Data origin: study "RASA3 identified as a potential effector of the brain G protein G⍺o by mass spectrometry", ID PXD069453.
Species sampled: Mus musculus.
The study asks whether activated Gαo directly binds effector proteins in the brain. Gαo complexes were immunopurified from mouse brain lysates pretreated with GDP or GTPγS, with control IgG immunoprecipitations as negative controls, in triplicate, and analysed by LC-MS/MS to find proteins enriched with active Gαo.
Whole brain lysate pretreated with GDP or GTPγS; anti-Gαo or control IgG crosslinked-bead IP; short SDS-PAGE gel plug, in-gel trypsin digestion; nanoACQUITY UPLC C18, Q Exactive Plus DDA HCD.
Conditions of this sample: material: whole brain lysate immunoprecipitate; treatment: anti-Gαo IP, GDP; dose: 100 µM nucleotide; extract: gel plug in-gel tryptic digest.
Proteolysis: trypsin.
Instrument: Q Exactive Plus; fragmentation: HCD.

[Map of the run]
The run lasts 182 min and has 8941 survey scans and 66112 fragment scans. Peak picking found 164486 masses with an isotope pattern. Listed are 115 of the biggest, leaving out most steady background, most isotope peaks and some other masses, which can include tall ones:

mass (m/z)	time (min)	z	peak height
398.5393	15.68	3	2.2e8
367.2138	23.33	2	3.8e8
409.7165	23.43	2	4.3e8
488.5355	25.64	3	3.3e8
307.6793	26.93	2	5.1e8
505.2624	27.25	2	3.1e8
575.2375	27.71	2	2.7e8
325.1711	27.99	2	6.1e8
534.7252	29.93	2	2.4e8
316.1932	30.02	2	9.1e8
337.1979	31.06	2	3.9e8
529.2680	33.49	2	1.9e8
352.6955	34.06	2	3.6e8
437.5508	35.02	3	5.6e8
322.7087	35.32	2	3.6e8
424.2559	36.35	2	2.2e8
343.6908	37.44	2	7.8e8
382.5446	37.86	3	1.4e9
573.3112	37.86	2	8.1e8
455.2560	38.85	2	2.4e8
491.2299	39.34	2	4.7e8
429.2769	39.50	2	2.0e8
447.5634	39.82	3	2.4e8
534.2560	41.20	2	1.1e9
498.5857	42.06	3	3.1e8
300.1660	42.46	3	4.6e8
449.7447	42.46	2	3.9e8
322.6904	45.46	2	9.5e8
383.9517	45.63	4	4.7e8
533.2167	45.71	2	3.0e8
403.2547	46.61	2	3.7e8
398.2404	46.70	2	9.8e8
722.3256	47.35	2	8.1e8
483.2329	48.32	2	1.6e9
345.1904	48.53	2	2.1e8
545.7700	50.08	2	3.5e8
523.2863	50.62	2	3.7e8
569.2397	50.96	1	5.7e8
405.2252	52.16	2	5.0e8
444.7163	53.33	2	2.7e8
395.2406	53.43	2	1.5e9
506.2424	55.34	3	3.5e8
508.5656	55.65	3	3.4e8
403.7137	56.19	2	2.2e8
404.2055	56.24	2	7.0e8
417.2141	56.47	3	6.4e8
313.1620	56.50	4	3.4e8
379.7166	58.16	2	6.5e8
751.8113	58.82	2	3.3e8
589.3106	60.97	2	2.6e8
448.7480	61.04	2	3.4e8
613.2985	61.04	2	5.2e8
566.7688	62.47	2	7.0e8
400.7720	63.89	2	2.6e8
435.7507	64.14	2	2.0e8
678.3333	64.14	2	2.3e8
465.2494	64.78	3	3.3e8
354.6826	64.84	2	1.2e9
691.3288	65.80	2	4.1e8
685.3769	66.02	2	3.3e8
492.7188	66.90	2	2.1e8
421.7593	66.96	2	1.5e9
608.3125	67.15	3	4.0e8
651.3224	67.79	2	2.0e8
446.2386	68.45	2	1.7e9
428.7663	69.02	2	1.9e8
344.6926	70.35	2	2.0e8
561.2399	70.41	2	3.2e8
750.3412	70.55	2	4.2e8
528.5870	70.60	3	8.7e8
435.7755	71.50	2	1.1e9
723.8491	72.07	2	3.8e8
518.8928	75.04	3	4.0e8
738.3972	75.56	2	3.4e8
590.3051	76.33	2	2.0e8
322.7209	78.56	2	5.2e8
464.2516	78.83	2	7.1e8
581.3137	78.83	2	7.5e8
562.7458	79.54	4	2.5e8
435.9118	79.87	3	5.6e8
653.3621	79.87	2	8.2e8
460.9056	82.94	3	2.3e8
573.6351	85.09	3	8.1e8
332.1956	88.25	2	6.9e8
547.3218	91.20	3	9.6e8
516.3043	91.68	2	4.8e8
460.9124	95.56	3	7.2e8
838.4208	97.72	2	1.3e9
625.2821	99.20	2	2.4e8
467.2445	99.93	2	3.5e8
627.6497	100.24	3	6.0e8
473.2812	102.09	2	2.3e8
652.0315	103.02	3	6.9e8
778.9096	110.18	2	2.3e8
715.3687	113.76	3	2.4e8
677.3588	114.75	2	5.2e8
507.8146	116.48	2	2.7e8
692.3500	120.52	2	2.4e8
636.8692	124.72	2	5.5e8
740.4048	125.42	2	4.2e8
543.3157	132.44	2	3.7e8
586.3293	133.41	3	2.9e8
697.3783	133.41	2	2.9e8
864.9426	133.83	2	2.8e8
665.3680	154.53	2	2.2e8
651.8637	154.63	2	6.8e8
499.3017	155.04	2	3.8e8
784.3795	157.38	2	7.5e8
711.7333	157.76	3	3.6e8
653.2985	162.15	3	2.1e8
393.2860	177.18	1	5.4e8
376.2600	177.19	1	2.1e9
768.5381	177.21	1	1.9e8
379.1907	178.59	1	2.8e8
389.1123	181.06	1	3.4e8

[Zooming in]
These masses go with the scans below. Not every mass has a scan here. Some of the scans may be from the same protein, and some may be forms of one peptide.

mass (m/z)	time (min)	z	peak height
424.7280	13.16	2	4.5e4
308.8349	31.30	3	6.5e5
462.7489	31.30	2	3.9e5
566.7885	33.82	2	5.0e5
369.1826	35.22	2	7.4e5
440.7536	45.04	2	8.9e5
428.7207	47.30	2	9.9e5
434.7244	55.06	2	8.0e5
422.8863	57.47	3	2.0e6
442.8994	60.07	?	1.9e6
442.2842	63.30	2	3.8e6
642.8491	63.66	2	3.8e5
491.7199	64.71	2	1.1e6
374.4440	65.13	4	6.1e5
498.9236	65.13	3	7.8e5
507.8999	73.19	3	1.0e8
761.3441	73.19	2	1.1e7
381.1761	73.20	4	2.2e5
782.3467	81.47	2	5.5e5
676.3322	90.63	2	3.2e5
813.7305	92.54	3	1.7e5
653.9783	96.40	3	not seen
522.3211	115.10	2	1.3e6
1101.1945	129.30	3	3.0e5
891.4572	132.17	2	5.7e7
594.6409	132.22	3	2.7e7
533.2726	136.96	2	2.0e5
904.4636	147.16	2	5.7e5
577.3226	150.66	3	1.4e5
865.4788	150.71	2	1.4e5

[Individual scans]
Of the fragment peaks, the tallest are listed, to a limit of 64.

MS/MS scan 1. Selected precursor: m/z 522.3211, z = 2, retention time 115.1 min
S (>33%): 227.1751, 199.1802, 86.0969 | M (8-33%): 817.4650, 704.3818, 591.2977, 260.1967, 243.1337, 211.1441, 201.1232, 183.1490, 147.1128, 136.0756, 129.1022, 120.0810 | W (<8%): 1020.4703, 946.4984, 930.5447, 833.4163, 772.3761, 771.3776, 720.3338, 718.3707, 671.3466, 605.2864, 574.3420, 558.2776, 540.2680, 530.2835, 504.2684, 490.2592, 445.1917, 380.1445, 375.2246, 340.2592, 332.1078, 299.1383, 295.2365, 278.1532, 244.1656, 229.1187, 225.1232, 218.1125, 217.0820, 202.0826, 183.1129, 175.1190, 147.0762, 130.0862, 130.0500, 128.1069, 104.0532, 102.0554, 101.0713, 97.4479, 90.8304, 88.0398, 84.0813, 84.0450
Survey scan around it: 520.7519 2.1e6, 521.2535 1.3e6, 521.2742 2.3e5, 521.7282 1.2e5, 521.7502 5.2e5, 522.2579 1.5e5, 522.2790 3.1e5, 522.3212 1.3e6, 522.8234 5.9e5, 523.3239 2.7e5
Assignments:
147.1128,y1 +K
260.1967,y2 +L
375.2246,y3 +D
504.2684,y4 +E
591.2977,y5 +S
704.3818,y6 +I
817.4650,y7 +L
930.5447,y8 +L
227.1751,b2 +IL
340.2592,b3 +L
129.1022,y1-H2O
130.0862,y1-NH3
199.1802,a2
183.1129,IS-H2O internal
201.1232,IS internal
217.0820,SE internal
229.1187,DL internal
332.1078,SED internal
445.1917,ISED internal
84.0450,immonium E-H2O
84.0813,immonium K-NH3
86.0969,immonium L/I
88.0398,immonium D
102.0554,immonium E
Suggested sequence: ILLISEDLK
Certainty: near certain
From: Peptidyl-prolyl cis-trans isomerase D (Ppid, Q9CR16)

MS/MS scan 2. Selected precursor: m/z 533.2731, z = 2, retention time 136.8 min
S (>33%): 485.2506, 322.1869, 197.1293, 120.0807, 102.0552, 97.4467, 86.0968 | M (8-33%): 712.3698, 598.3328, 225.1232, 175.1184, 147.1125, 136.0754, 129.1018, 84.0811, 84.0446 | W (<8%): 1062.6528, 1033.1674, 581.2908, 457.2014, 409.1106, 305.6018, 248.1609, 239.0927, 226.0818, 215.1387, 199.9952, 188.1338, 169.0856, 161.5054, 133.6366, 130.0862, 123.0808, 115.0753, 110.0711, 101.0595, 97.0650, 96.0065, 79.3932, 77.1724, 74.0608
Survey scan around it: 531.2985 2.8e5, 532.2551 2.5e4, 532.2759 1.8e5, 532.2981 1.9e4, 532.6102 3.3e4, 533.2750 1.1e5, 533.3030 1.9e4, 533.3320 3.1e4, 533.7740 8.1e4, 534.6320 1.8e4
Assignments:
175.1184,y1 +R
322.1869,y2 +F
485.2506,y3 +Y
598.3328,y4 +L
712.3698,y5 +N
225.1232,b2 +[Gln->pyro-Glu]-QL
581.2908,b5 +ENL
84.0446,a1
197.1293,a2
86.0968,immonium L/I
102.0552,immonium E
120.0807,immonium F
136.0754,immonium Y
Suggested sequence: [Gln->pyro-Glu]-QLENLYFR
Certainty: near certain
From: FERM domain-containing protein 4A (Frmd4a, Q8BIE6) (or a close relative)

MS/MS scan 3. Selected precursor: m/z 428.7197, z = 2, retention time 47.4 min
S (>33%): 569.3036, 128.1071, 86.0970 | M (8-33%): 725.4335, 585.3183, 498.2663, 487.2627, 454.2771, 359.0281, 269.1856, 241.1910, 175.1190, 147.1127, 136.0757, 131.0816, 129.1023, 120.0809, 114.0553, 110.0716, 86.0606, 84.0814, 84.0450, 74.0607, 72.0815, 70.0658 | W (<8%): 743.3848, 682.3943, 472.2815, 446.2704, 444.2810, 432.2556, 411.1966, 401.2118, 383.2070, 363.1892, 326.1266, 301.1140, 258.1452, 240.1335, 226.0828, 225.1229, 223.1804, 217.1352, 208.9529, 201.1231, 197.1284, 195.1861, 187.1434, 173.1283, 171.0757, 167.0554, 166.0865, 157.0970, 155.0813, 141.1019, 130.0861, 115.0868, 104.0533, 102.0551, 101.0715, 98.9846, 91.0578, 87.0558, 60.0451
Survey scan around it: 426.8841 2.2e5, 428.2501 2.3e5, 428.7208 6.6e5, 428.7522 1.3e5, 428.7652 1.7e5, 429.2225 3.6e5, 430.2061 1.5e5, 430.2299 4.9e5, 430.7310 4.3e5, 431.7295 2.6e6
Assignments:
175.1190,y1 +R
401.2118,y3 +EP
498.2663,y4 +P
569.3036,y5 +A
383.2070,y3-H2O
74.0607,a1
70.0658,immonium P
84.0450,immonium E-H2O
102.0551,immonium E
Suggested sequence: TWAPEPR
Certainty: very likely
From: Fibroblast growth factor 8 (Fgf8, P37237)

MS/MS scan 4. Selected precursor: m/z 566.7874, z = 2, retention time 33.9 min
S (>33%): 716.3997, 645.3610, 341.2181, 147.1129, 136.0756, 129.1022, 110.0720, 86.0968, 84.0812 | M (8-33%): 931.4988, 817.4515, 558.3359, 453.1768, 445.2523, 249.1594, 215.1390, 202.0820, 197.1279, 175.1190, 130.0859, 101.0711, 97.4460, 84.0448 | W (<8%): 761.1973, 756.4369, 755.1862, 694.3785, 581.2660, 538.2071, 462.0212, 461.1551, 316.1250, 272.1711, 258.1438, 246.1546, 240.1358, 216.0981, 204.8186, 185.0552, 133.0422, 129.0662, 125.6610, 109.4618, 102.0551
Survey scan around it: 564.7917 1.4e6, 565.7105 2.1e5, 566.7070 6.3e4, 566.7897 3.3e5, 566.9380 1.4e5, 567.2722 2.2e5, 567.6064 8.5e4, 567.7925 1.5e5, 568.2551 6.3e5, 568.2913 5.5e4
Assignments:
175.1190,y1 +R
246.1546,y2 +A
445.2523,y4 +AQ
558.3359,y5 +I
645.3610,y6 +S
716.3997,y7 +A
817.4515,y8 +T
931.4988,y9 +N
202.0820,b2 +SN
316.1250,b3 +N
185.0552,b2-NH3
84.0448,immonium Q-NH3
86.0968,immonium L/I
101.0711,immonium Q
Suggested sequence: SNNTASIAQAR
Certainty: near certain
From: Guanine nucleotide-binding protein G(I)/G(S)/G(O) subunit gamma-2 (Gng2, P63213)

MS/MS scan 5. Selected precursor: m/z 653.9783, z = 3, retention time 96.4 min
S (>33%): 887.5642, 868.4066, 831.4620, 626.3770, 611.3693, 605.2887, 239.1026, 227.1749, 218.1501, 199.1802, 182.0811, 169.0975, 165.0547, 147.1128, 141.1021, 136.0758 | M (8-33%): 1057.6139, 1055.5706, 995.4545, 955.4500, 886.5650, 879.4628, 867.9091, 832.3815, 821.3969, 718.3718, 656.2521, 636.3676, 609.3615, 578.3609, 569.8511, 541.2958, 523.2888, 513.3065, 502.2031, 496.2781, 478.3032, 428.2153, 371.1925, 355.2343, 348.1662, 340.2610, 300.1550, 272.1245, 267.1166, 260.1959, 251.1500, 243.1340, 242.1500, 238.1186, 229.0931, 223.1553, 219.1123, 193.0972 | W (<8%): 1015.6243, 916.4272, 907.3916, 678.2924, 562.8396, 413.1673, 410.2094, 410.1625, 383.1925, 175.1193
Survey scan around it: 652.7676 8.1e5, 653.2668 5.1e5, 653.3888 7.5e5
Assignments:
147.1128,y1 +K
218.1501,y2 +A
478.3032,y4 +FI
867.9091,y15 2+
916.4272,y16 2+ +P
868.4066,y15 2+ isotope
Suggested sequence: GAPAEDQDC[Carbamidomethyl]GRLPDFIAK
Certainty: very likely
From: Sortilin (Sort1, Q6PHU5)

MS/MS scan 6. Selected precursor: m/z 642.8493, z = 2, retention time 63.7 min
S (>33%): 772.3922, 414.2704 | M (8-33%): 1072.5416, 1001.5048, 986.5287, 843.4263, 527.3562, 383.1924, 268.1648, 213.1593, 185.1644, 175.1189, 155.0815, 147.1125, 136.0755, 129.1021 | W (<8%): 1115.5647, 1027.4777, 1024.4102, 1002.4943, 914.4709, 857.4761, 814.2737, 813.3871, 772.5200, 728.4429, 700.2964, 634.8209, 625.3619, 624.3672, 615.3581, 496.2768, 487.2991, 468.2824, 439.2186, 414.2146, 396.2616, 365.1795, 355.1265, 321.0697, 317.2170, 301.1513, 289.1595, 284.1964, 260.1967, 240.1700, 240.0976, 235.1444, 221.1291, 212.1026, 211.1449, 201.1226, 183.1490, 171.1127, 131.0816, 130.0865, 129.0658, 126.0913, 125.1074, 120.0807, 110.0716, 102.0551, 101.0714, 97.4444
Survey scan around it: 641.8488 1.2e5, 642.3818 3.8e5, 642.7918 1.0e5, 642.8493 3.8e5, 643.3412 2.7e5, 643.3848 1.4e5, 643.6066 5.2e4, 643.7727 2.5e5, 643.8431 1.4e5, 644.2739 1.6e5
Assignments:
175.1189,y1 +R
289.1595,y3 +GG
772.3922,y8
843.4263,y9 +A
914.4709,y10 +A
1001.5048,y11 +S
1072.5416,y12 +A
213.1593,b2 +LV
284.1964,b3 +A
185.1644,a2
301.1513,ASAA internal
102.0551,immonium E
Suggested sequence: LVASAAPGSLEGGR
Certainty: near certain
From: Synapse differentiation-inducing gene protein 1 (Syndig1, A2ANU3)

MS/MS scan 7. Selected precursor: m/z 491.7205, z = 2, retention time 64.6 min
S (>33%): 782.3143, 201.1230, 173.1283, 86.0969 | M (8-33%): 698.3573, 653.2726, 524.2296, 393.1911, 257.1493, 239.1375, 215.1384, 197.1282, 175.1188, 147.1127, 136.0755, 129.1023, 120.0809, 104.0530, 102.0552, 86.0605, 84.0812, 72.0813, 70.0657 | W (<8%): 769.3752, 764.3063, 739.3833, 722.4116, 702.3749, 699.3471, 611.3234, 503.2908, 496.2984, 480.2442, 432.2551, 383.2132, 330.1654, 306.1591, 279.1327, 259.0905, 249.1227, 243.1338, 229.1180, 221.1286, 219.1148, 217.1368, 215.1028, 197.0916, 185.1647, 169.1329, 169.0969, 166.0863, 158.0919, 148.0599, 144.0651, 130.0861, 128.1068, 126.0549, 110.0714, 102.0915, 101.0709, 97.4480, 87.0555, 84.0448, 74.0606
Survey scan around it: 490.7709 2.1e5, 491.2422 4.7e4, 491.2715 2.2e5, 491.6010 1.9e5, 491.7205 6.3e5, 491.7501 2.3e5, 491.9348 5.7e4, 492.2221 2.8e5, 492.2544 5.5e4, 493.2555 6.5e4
Assignments:
175.1188,y1 +R
306.1591,y2 +M
393.1911,y3 +S
524.2296,y4 +M
653.2726,y5 +E
782.3143,y6 +E
201.1230,b2 +SL
330.1654,b3 +E
158.0919,y1-NH3
764.3063,y6-H2O
173.1283,a2
215.1384,LE-CO internal
243.1338,LE internal
259.0905,EE internal
84.0448,immonium E-H2O
86.0969,immonium L/I
102.0552,immonium E
104.0530,immonium M
Suggested sequence: SLEEMSMR
Certainty: near certain
From: Unconventional myosin-XVIIIa (Myo18a, Q9JMH9)

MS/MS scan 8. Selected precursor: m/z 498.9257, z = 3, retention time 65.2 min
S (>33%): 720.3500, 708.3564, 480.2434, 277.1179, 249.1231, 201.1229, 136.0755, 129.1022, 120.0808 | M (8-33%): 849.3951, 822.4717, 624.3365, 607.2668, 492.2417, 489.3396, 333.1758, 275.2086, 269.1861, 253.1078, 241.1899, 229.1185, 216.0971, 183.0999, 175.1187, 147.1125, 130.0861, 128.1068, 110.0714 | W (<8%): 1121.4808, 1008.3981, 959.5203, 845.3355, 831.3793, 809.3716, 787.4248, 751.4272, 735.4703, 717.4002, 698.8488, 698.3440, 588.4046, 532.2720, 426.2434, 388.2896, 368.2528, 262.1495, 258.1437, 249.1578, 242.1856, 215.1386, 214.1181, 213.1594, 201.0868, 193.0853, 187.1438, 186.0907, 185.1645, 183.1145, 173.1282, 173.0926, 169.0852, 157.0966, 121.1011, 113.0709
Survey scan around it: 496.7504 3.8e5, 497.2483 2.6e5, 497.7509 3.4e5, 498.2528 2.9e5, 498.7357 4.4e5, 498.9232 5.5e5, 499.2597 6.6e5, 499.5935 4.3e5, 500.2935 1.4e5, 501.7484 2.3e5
Assignments:
147.1125,y1 +K
275.2086,y2 +K
388.2896,y3 +L
751.4272,y6 +AEY
822.4717,y7 +A
959.5203,y8 +H
698.3440,y12 2+
157.0966,b2 +VG
130.0861,y1-NH3
129.1022,a2
110.0714,immonium H
136.0755,immonium Y
698.8488,y12 2+ isotope
Suggested sequence: VGDYTHAAEYLKK
Certainty: near certain
From: mRNA cap guanine-N(7) methyltransferase (Rnmt, Q9D0L8)

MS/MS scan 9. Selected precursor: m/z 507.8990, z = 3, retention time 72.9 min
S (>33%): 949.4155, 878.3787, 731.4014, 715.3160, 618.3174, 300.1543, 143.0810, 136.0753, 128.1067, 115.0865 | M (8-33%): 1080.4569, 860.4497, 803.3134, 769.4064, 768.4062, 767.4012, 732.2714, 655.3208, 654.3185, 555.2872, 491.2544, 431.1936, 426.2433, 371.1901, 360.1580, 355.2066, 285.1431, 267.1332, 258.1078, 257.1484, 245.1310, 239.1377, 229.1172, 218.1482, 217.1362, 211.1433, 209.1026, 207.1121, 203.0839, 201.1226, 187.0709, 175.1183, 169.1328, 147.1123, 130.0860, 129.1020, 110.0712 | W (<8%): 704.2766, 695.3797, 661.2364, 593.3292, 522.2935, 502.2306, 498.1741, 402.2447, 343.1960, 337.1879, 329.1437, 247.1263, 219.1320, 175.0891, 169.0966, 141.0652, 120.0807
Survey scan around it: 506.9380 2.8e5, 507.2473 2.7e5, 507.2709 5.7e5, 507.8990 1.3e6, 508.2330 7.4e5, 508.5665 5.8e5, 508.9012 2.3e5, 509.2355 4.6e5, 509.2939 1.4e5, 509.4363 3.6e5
Assignments:
147.1123,y1 +K
218.1482,y2 +A
355.2066,y3 +H
426.2433,y4 +A
555.2872,y5 +E
715.3160,y6 +C[Carbamidomethyl]
878.3787,y7 +Y
949.4155,y8 +A
1080.4569,y9 +M
143.0810,b2 +AA
329.1437,b4 +AD
129.1020,y1-H2O
130.0860,y1-NH3
201.1226,y2-NH3
115.0865,a2
175.0891,MA-CO internal
187.0709,AD internal
203.0839,MA internal
209.1026,AH internal
217.1362,LM-CO internal
229.1172,DL internal
245.1310,LM internal
258.1078,AAD internal
300.1543,ADL internal
360.1580,DLM internal
371.1901,AADL internal
431.1936,ADLM internal
498.1741,C[Carbamidomethyl]EAH internal
110.0712,immonium H
136.0753,immonium Y
Suggested sequence: AAADLMAYC[Carbamidomethyl]EAHAK
Certainty: near certain
From: Guanine nucleotide-binding protein G(I)/G(S)/G(O) subunit gamma-2 (Gng2, P63213)

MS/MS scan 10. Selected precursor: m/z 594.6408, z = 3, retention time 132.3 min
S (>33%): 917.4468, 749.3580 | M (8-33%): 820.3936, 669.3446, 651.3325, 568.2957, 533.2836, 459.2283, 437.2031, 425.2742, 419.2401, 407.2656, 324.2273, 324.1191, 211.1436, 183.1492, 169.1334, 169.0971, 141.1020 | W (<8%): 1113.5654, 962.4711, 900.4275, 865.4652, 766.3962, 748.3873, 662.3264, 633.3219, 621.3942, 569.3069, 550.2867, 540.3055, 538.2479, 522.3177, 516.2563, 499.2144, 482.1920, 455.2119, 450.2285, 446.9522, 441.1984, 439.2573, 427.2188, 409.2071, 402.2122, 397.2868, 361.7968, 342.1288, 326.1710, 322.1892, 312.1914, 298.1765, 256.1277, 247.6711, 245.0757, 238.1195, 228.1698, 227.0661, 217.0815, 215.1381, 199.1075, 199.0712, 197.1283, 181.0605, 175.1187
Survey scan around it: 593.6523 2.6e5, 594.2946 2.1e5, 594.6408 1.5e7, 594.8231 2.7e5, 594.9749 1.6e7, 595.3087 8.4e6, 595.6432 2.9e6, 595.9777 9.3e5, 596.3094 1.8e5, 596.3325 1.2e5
Assignments:
175.1187,y1 +R
322.1892,y2 +F
419.2401,y3 +P
533.2836,y4 +N
662.3264,y5 +E
749.3580,y6 +S
820.3936,y7 +A
917.4468,y8 +P
459.2283,y8 2+
1113.5654,y10 +PV
245.0757,b2 +ED
342.1288,b3 +P
455.2119,b4 +L
568.2957,b5 +L
669.3446,b6 +T
766.3962,b7 +P
865.4652,b8 +V
402.2122,y3-NH3
516.2563,y4-NH3
900.4275,y8-NH3
227.0661,b2-H2O
324.1191,b3-H2O
437.2031,b4-H2O
550.2867,b5-H2O
651.3325,b6-H2O
748.3873,b7-H2O
217.0815,a2
427.2188,a4
540.3055,a5
141.1020,PA-CO internal
169.0971,PA internal
169.1334,PV-CO internal
183.1492,PL-CO internal
197.1283,PV internal
199.1075,TP internal
211.1436,PL internal
215.1381,LT internal
238.1195,PAS-H2O internal
256.1277,PAS internal
298.1765,TPV internal
312.1914,LTP internal
324.2273,PLL internal
326.1710,DPL internal
425.2742,PLLT internal
439.2573,DPLL internal
499.2144,PASEN internal
621.3942,PLLTPV internal
Suggested sequence: EDPLLTPVPASENPFR
Certainty: near certain
From: Guanine nucleotide-binding protein G(I)/G(S)/G(O) subunit gamma-2 (Gng2, P63213)

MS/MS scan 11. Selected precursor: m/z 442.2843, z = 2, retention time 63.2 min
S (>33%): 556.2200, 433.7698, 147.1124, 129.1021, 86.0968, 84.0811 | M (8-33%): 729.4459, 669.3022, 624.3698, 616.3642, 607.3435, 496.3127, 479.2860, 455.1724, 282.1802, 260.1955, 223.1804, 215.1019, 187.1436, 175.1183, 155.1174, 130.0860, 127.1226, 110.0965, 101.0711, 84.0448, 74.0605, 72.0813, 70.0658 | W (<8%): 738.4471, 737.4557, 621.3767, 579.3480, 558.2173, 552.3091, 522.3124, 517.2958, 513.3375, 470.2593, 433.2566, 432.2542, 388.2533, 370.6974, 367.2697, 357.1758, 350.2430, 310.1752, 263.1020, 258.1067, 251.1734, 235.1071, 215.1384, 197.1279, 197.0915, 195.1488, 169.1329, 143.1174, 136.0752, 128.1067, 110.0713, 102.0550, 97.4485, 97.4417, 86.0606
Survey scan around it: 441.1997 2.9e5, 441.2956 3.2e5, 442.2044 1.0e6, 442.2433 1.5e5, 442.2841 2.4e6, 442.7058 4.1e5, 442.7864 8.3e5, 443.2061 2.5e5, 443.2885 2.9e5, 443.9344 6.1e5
Assignments:
147.1124,y1 +K
260.1955,y2 +L
388.2533,y3 +Q
517.2958,y4 +E
616.3642,y5 +V
729.4459,y6 +L
155.1174,b1 +[Delta:H(2)C(2)]-K
367.2697,b3 +LV
496.3127,b4 +E
624.3698,b5 +Q
737.4557,b6 +L
129.1021,y1-H2O
130.0860,y1-NH3
251.1734,b2-NH3
350.2430,b3-NH3
479.2860,b4-NH3
607.3435,b5-NH3
127.1226,a1
433.7698,parent-NH3 2+
258.1067,EQ internal
357.1758,VEQ internal
470.2593,LVEQ internal
72.0813,immonium V
84.0448,immonium E-H2O
84.0811,immonium K-NH3
86.0968,immonium L/I
101.0711,immonium Q
102.0550,immonium E
Suggested sequence: [Delta:H(2)C(2)]-KLVEQLK
Certainty: very likely
From: Guanine nucleotide-binding protein G(I)/G(S)/G(O) subunit gamma-2 (Gng2, P63213) (or a close relative)

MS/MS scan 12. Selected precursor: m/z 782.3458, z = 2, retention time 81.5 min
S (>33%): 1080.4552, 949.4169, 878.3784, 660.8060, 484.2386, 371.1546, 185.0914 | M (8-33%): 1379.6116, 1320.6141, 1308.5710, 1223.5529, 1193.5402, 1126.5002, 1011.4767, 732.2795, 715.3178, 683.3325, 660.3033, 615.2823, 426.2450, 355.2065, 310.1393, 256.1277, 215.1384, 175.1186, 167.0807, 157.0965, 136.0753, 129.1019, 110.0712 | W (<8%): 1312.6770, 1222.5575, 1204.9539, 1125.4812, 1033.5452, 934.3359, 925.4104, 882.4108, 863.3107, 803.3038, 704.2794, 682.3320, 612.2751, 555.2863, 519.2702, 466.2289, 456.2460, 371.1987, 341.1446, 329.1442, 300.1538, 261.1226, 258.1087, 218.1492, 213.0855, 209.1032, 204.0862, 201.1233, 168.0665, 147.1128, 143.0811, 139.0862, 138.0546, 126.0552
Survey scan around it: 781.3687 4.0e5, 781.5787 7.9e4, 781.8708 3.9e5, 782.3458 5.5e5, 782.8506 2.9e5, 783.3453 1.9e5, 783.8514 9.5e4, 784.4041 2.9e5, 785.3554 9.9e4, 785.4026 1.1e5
Against scan 9, the neutral mass is about 42.00 Da heavier. The peaks in common include that scan's y2, y3, y4, y5, y6, y7, y8 and y9. Shifted by that mass: scan 9's b4 to 371.1546.
Assignments:
147.1128,y1 +K
218.1492,y2 +A
355.2065,y3 +H
426.2450,y4 +A
555.2863,y5 +E
715.3178,y6 +C[Carbamidomethyl]
878.3784,y7 +Y
949.4169,y8 +A
1080.4552,y9 +M
1193.5402,y10 +L
1308.5710,y11 +D
1379.6116,y12 +A
185.0914,b2 +[Acetyl]-AA
256.1277,b3 +A
371.1546,b4 +D
484.2386,b5 +L
615.2823,b6 +M
129.1019,y1-H2O
201.1233,y2-NH3
167.0807,b2-H2O
466.2289,b5-H2O
157.0965,a2
456.2460,a5
143.0811,AA internal
209.1032,AH internal
258.1087,AAD internal
300.1538,ADL internal
110.0712,immonium H
136.0753,immonium Y
Suggested sequence: [Acetyl]-AAADLMAYC[Carbamidomethyl]EAHAK
Certainty: very likely
From: Guanine nucleotide-binding protein G(I)/G(S)/G(O) subunit gamma-2 (Gng2, P63213)

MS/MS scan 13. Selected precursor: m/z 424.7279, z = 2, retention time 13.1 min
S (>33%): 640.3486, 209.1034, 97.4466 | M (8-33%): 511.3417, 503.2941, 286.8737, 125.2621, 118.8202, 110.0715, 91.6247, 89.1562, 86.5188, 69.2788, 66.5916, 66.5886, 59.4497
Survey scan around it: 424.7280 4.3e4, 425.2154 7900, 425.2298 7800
Assignments:
503.2941,y4
640.3486,y5 +H
209.1034,b2 +AH
110.0715,immonium H
Suggested sequence: AHHSQLR
Certainty: toss-up
From: Brefeldin A-inhibited guanine nucleotide-exchange protein 1 (Arfgef1, G3X9K3), if the peptide is right

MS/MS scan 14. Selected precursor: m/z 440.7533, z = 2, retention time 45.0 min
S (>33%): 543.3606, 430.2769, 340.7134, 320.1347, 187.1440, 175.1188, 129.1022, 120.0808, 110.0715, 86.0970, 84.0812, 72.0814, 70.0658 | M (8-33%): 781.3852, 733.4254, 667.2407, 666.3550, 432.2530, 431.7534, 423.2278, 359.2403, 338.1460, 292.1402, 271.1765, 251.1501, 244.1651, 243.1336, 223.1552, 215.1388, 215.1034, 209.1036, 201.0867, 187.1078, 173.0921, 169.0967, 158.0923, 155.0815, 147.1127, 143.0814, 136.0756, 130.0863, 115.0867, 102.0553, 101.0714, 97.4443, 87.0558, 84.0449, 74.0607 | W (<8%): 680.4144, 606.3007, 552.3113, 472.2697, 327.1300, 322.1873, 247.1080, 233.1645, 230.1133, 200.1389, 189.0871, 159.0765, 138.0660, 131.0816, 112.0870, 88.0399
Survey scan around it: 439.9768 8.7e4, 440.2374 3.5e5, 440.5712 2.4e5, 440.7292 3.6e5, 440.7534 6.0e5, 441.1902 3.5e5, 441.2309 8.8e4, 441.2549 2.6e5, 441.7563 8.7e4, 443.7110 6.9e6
Assignments:
175.1188,y1 +R
359.2403,y3 +AL
430.2769,y4 +A
543.3606,y5 +L
680.4144,y6 +H
340.7134,y6 2+
201.0867,b2 +EA
338.1460,b3 +H
158.0923,y1-NH3
271.1765,y2-NH3
320.1347,b3-H2O
102.0553,a1
173.0921,a2
115.0867,AA-CO internal
143.0814,AA internal
209.1036,AH internal
223.1552,HL-CO internal
251.1501,HL internal
322.1873,AHL internal
84.0449,immonium E-H2O
86.0970,immonium L/I
110.0715,immonium H
112.0870,immonium R-NH3
Suggested sequence: EAHLAALR
Certainty: near certain
From: Stathmin-3 (Stmn3, O70166)

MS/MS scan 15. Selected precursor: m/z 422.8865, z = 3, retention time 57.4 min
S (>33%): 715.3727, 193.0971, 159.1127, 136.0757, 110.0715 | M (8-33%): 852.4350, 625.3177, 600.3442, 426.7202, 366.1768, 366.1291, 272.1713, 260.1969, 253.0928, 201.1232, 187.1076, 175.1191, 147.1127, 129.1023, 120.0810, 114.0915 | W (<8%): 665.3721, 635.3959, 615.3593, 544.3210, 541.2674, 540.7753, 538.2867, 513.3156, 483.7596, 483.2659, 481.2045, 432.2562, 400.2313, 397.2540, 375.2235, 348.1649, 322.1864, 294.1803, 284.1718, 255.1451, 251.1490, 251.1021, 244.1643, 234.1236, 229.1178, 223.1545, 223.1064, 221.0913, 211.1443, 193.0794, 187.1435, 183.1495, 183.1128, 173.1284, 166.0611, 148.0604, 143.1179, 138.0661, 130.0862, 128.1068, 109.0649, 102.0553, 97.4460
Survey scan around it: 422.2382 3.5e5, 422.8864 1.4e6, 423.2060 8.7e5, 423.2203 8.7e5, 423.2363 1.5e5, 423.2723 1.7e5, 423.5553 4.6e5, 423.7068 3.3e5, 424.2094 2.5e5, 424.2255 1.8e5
Assignments:
175.1191,y1 +R
272.1713,y2 +P
400.2313,y3 +Q
513.3156,y4 +I
600.3442,y5 +S
715.3727,y6 +D
852.4350,y7 +H
426.7202,y7 2+
483.2659,y8 2+ +I
540.7753,y9 2+ +D
187.1076,b2 +SV
255.1451,y2-NH3
159.1127,a2
173.1284,SI-CO internal
183.1128,SI-H2O internal
201.1232,SI internal
223.1545,IH-CO internal
229.1178,DI internal
251.1490,IH internal
253.0928,HD internal
366.1768,DIH internal
481.2045,DIHD internal
110.0715,immonium H
Suggested sequence: SVDIHDSIQPR
Certainty: near certain
From: Brefeldin A-inhibited guanine nucleotide-exchange protein 1 (Arfgef1, G3X9K3)

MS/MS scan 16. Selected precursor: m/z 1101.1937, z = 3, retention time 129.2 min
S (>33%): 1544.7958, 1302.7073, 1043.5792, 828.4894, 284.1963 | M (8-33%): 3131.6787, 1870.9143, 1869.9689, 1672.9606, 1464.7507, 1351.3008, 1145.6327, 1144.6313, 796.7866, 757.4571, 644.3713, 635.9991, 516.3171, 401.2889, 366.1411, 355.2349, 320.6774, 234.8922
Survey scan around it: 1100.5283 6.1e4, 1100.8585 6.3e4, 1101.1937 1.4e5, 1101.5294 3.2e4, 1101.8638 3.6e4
Assignments: nothing assigned
Suggested sequence: no reliable match

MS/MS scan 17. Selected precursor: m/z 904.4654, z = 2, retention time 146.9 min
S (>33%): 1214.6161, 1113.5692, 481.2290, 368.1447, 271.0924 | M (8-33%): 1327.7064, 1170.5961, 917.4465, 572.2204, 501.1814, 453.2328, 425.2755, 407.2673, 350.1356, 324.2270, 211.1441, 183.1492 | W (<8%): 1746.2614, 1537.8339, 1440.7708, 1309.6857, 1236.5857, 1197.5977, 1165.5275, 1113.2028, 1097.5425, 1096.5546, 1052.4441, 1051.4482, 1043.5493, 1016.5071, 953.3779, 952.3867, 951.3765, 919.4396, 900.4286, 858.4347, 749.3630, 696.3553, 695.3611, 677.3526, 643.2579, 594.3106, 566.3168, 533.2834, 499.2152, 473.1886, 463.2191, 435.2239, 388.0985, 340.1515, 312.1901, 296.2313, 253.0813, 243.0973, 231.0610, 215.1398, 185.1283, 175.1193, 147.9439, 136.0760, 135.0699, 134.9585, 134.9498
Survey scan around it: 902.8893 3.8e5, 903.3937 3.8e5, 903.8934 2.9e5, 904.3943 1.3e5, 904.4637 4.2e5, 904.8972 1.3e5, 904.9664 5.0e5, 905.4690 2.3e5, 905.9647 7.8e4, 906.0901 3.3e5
Relative to scan 10, this peptide measures about 26.02 Da heavier. Recurring here: that scan's y1, y4, y6, y8 and y10. Shifted by that mass: that scan's b2 to 271.0924, b3 to 368.1447, b4 to 481.2290, b5 to 594.3106, b6 to 695.3611.
Assignments:
175.1193,y1 +R
533.2834,y4 +NPF
749.3630,y6 +SE
917.4465,y8 +PA
1016.5071,y9 +V
1113.5692,y10 +P
1214.6161,y11 +T
1327.7064,y12 +L
1537.8339,y14 +PL
271.0924,b2 +[Delta:H(2)C(2)]-ED
368.1447,b3 +P
481.2290,b4 +L
594.3106,b5 +L
695.3611,b6 +T
900.4286,y8-NH3
1197.5977,y11-NH3
1309.6857,y12-H2O
253.0813,b2-H2O
350.1356,b3-H2O
463.2191,b4-H2O
677.3526,b6-H2O
243.0973,a2
340.1515,a3
453.2328,a4
566.3168,a5
183.1492,PL-CO internal
211.1441,PL internal
215.1398,LT internal
312.1901,LTP internal
324.2270,PLL internal
425.2755,PLLT internal
499.2152,PASEN internal
Suggested sequence: [Delta:H(2)C(2)]-EDPLLTPVPASENPFR
Certainty: very likely
From: Guanine nucleotide-binding protein G(I)/G(S)/G(O) subunit gamma-2 (Gng2, P63213)

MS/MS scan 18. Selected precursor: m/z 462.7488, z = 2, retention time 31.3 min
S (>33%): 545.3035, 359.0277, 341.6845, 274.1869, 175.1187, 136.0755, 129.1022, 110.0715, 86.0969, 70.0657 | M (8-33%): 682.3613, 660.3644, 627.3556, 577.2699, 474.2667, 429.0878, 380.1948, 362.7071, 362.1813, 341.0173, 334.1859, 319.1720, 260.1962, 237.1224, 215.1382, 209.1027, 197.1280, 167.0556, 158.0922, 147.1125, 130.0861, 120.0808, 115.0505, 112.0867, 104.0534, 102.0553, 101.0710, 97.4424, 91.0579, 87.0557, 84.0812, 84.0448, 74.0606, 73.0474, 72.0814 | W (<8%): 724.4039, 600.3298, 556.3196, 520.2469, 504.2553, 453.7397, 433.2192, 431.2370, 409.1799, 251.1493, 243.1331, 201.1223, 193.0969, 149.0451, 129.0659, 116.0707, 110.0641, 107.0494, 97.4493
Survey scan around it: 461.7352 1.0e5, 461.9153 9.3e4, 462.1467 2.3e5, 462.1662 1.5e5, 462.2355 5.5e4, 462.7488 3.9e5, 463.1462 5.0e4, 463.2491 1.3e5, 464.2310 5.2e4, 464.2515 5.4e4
Assignments:
175.1187,y1 +R
274.1869,y2 +V
474.2667,y4 +AE
545.3035,y5 +A
682.3613,y6 +H
341.6845,y6 2+
243.1331,b2 +EL
380.1948,b3 +H
158.0922,y1-NH3
362.1813,b3-H2O
433.2192,b4-H2O
504.2553,b5-H2O
102.0553,a1
215.1382,a2
453.7397,parent-H2O 2+
209.1027,HA internal
251.1493,LH internal
409.1799,HAAE internal
72.0814,immonium V
84.0448,immonium E-H2O
86.0969,immonium L/I
110.0715,immonium H
112.0867,immonium R-NH3
Suggested sequence: ELHAAEVR
Certainty: near certain
From: Stathmin-3 (Stmn3, O70166)

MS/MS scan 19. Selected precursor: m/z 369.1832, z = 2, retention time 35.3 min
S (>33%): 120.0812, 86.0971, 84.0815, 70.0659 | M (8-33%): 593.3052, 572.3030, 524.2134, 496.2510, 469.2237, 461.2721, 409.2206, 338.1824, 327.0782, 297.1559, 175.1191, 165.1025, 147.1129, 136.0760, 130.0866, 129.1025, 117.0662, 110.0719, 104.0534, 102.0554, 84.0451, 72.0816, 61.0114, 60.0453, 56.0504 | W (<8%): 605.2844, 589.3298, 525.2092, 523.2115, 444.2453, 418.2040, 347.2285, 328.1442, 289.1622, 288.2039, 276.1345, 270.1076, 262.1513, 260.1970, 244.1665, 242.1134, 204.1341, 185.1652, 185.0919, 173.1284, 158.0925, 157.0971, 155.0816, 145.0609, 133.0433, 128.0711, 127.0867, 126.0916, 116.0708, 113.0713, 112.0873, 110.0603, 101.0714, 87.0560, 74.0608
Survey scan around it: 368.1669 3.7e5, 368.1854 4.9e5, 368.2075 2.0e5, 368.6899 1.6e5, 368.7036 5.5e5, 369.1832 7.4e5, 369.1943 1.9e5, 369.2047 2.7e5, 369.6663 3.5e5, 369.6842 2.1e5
Assignments:
175.1191,y1 +R
262.1513,y2 +S
409.2206,y3 +F
496.2510,y4 +S
593.3052,y5 +P
297.1559,y5 2+
145.0609,b2 +SG
242.1134,b3 +P
158.0925,y1-NH3
60.0453,a1
117.0662,a2
70.0659,immonium P
112.0873,immonium R-NH3
120.0812,immonium F
Suggested sequence: SGPSFSR
Certainty: near certain
From: Phosphatidylinositol 4-phosphate 5-kinase type-1 alpha (Pip5k1a, P70182)

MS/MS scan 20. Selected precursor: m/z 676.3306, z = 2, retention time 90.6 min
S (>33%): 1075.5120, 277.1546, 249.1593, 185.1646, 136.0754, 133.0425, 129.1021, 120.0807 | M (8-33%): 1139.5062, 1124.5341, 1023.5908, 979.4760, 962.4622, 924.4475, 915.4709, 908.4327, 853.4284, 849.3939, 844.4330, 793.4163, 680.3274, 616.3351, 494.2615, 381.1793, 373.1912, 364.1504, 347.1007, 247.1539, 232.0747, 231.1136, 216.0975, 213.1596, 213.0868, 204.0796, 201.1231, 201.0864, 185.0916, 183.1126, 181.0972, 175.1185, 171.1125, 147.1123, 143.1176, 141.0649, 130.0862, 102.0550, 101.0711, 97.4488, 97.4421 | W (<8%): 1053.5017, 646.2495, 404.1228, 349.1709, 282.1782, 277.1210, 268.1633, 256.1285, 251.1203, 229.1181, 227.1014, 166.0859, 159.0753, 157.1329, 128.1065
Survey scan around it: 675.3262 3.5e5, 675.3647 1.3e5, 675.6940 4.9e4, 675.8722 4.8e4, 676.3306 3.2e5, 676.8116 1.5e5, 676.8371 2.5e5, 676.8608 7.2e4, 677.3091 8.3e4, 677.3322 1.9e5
Assignments:
147.1123,y1 +K
381.1793,y3 +SM[Oxidation]
494.2615,y4 +I
680.3274,y6 +AD
793.4163,y7 +I
908.4327,y8 +D
979.4760,y9 +A
1139.5062,y10 +C[Carbamidomethyl]
213.1596,b2 +LV
373.1912,b3 +C[Carbamidomethyl]
129.1021,y1-H2O
130.0862,y1-NH3
277.1210,y2-NH3
364.1504,y3-NH3
915.4709,y9-CH4SO
1075.5120,y10-CH4SO
185.1646,a2
347.1007,C[Carbamidomethyl]AD internal
133.0425,immonium C(cam)
Suggested sequence: LVC[Carbamidomethyl]ADIADISM[Oxidation]K
Certainty: near certain
From: mRNA cap guanine-N(7) methyltransferase (Rnmt, Q9D0L8)

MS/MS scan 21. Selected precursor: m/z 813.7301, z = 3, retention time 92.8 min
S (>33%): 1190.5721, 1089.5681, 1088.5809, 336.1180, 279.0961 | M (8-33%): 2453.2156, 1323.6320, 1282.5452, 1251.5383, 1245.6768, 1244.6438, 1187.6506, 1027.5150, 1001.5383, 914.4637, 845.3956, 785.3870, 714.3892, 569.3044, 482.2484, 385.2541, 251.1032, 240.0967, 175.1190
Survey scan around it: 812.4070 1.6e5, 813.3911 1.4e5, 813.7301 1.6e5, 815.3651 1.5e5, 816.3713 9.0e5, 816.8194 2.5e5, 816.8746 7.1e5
Assignments:
175.1190,y1 +R
385.2541,y3 +PI
714.3892,y6 +QNS
1001.5383,y9 +SSL
1088.5809,y10 +S
1187.6506,y11 +V
1244.6438,y12 +G
1251.5383,b12
569.3044,y5-NH3
Suggested sequence: RFPSTGSC[Carbamidomethyl]TEAGVSSSLQNSPIR with an M+1 precursor
Certainty: very likely
From: FERM domain-containing protein 4A (Frmd4a, Q8BIE6)

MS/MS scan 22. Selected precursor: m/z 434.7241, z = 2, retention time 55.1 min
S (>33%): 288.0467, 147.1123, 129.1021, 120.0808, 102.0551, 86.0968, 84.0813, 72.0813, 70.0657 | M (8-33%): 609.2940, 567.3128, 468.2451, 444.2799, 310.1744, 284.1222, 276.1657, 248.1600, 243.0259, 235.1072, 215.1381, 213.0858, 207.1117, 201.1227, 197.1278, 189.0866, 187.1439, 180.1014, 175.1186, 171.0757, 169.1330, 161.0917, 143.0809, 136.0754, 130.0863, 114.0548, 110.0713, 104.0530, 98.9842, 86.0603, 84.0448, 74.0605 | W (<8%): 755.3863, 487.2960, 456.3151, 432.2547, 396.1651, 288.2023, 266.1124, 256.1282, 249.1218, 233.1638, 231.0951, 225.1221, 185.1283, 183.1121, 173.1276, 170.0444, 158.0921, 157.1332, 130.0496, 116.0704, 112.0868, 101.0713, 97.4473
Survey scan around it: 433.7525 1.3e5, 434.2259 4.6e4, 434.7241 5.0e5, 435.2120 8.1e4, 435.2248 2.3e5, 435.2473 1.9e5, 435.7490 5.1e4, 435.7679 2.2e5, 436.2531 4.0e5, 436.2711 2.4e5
Assignments:
147.1123,y1 +K
310.1744,y2 +Y
468.2451,y4 +SA
567.3128,y5 +V
755.3863,y7 +ST
114.0548,b1 +[Acetyl]-A
129.1021,y1-H2O
130.0863,y1-NH3
284.1222,b3-H2O
86.0603,a1
72.0813,immonium V
74.0605,immonium T
84.0813,immonium K-NH3
136.0754,immonium Y
Suggested sequence: [Acetyl]-ASTVSAYK
Certainty: near certain
From: Stathmin-3 (Stmn3, O70166)

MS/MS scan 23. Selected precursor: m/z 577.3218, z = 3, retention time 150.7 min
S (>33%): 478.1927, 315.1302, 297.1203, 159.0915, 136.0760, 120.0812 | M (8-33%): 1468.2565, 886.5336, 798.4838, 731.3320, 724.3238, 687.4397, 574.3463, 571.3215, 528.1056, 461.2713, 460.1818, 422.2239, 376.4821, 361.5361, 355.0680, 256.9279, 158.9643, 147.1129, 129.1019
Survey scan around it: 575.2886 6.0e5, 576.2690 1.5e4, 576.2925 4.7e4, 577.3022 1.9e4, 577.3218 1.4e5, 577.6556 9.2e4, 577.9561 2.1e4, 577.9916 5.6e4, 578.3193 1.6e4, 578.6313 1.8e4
Assignments:
147.1129,y1 +K
461.2713,y5
687.4397,y7 +LI
886.5336,y9 +AQ
731.3320,b6
129.1019,y1-H2O
571.3215,parent-H2O 3+
Suggested sequence: C[Carbamidomethyl]ISQLELAQLIGTGVK
Certainty: very likely
From: Brefeldin A-inhibited guanine nucleotide-exchange protein 1 (Arfgef1, G3X9K3) (or a close relative)

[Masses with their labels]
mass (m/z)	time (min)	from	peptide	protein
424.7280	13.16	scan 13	AHHSQLR (only a guess)	Arfgef1, if the peptide is right
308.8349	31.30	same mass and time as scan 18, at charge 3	ELHAAEVR	Stmn3
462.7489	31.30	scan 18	ELHAAEVR	Stmn3
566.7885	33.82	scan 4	SNNTASIAQAR	Gng2
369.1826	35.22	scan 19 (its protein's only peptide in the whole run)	SGPSFSR	Pip5k1a (rests on one peptide)
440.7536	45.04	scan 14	EAHLAALR	Stmn3
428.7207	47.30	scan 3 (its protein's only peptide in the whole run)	TWAPEPR	Fgf8 (rests on one peptide)
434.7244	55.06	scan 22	[Acetyl]-ASTVSAYK	Stmn3
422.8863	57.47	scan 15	SVDIHDSIQPR	Arfgef1
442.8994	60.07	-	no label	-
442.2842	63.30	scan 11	[Delta:H(2)C(2)]-KLVEQLK	Gng2 (or a close relative)
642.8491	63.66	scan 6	LVASAAPGSLEGGR	Syndig1
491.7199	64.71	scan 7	SLEEMSMR	Myo18a
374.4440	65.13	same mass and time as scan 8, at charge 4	VGDYTHAAEYLKK	Rnmt
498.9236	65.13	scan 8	VGDYTHAAEYLKK	Rnmt
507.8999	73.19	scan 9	AAADLMAYC[Carbamidomethyl]EAHAK	Gng2
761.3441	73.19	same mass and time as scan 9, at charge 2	AAADLMAYC[Carbamidomethyl]EAHAK	Gng2
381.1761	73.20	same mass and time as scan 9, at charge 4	AAADLMAYC[Carbamidomethyl]EAHAK	Gng2
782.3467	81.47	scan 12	[Acetyl]-AAADLMAYC[Carbamidomethyl]EAHAK	Gng2
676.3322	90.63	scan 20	LVC[Carbamidomethyl]ADIADISM[Oxidation]K	Rnmt
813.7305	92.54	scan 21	RFPSTGSC[Carbamidomethyl]TEAGVSSSLQNSPIR with an M+1 precursor	Frmd4a
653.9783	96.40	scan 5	GAPAEDQDC[Carbamidomethyl]GRLPDFIAK	Sort1
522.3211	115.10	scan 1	ILLISEDLK	Ppid
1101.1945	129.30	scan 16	no label	-
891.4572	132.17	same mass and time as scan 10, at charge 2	EDPLLTPVPASENPFR	Gng2
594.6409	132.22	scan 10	EDPLLTPVPASENPFR	Gng2
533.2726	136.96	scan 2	[Gln->pyro-Glu]-QLENLYFR	Frmd4a (or a close relative)
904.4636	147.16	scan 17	[Delta:H(2)C(2)]-EDPLLTPVPASENPFR	Gng2
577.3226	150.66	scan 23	C[Carbamidomethyl]ISQLELAQLIGTGVK	Arfgef1 (or a close relative)
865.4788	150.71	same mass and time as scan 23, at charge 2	C[Carbamidomethyl]ISQLELAQLIGTGVK	Arfgef1 (or a close relative)

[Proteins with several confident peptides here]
- Scans 2 and 21: 2 peptides of FERM domain-containing protein 4A (Frmd4a, Q8BIE6). These scans cover residues 244-251 and 623-645 of its 1020 residues. 1 of the peptides could also come from a close relative.
- Scans 4, 9, 10, 11, 12 and 17: 4 peptides of Guanine nucleotide-binding protein G(I)/G(S)/G(O) subunit gamma-2 (Gng2, P63213). These scans cover residues 3-20 and 33-62 of its 71 residues. 1 of the peptides could also come from a close relative.
- Scans 8 and 20: 2 peptides of mRNA cap guanine-N(7) methyltransferase (Rnmt, Q9D0L8). These scans cover residues 212-223 and 423-435 of its 465 residues.
- Scans 14, 18 and 22: 3 peptides of Stathmin-3 (Stmn3, O70166). These scans cover residues 2-9, 148-155 and 162-169 of its 180 residues.
- Scans 15 and 23: 2 peptides of Brefeldin A-inhibited guanine nucleotide-exchange protein 1 (Arfgef1, G3X9K3). These scans cover residues 1047-1062 and 1566-1576 of its 1846 residues. 1 of the peptides could also come from a close relative. Scan 13 may belong here too.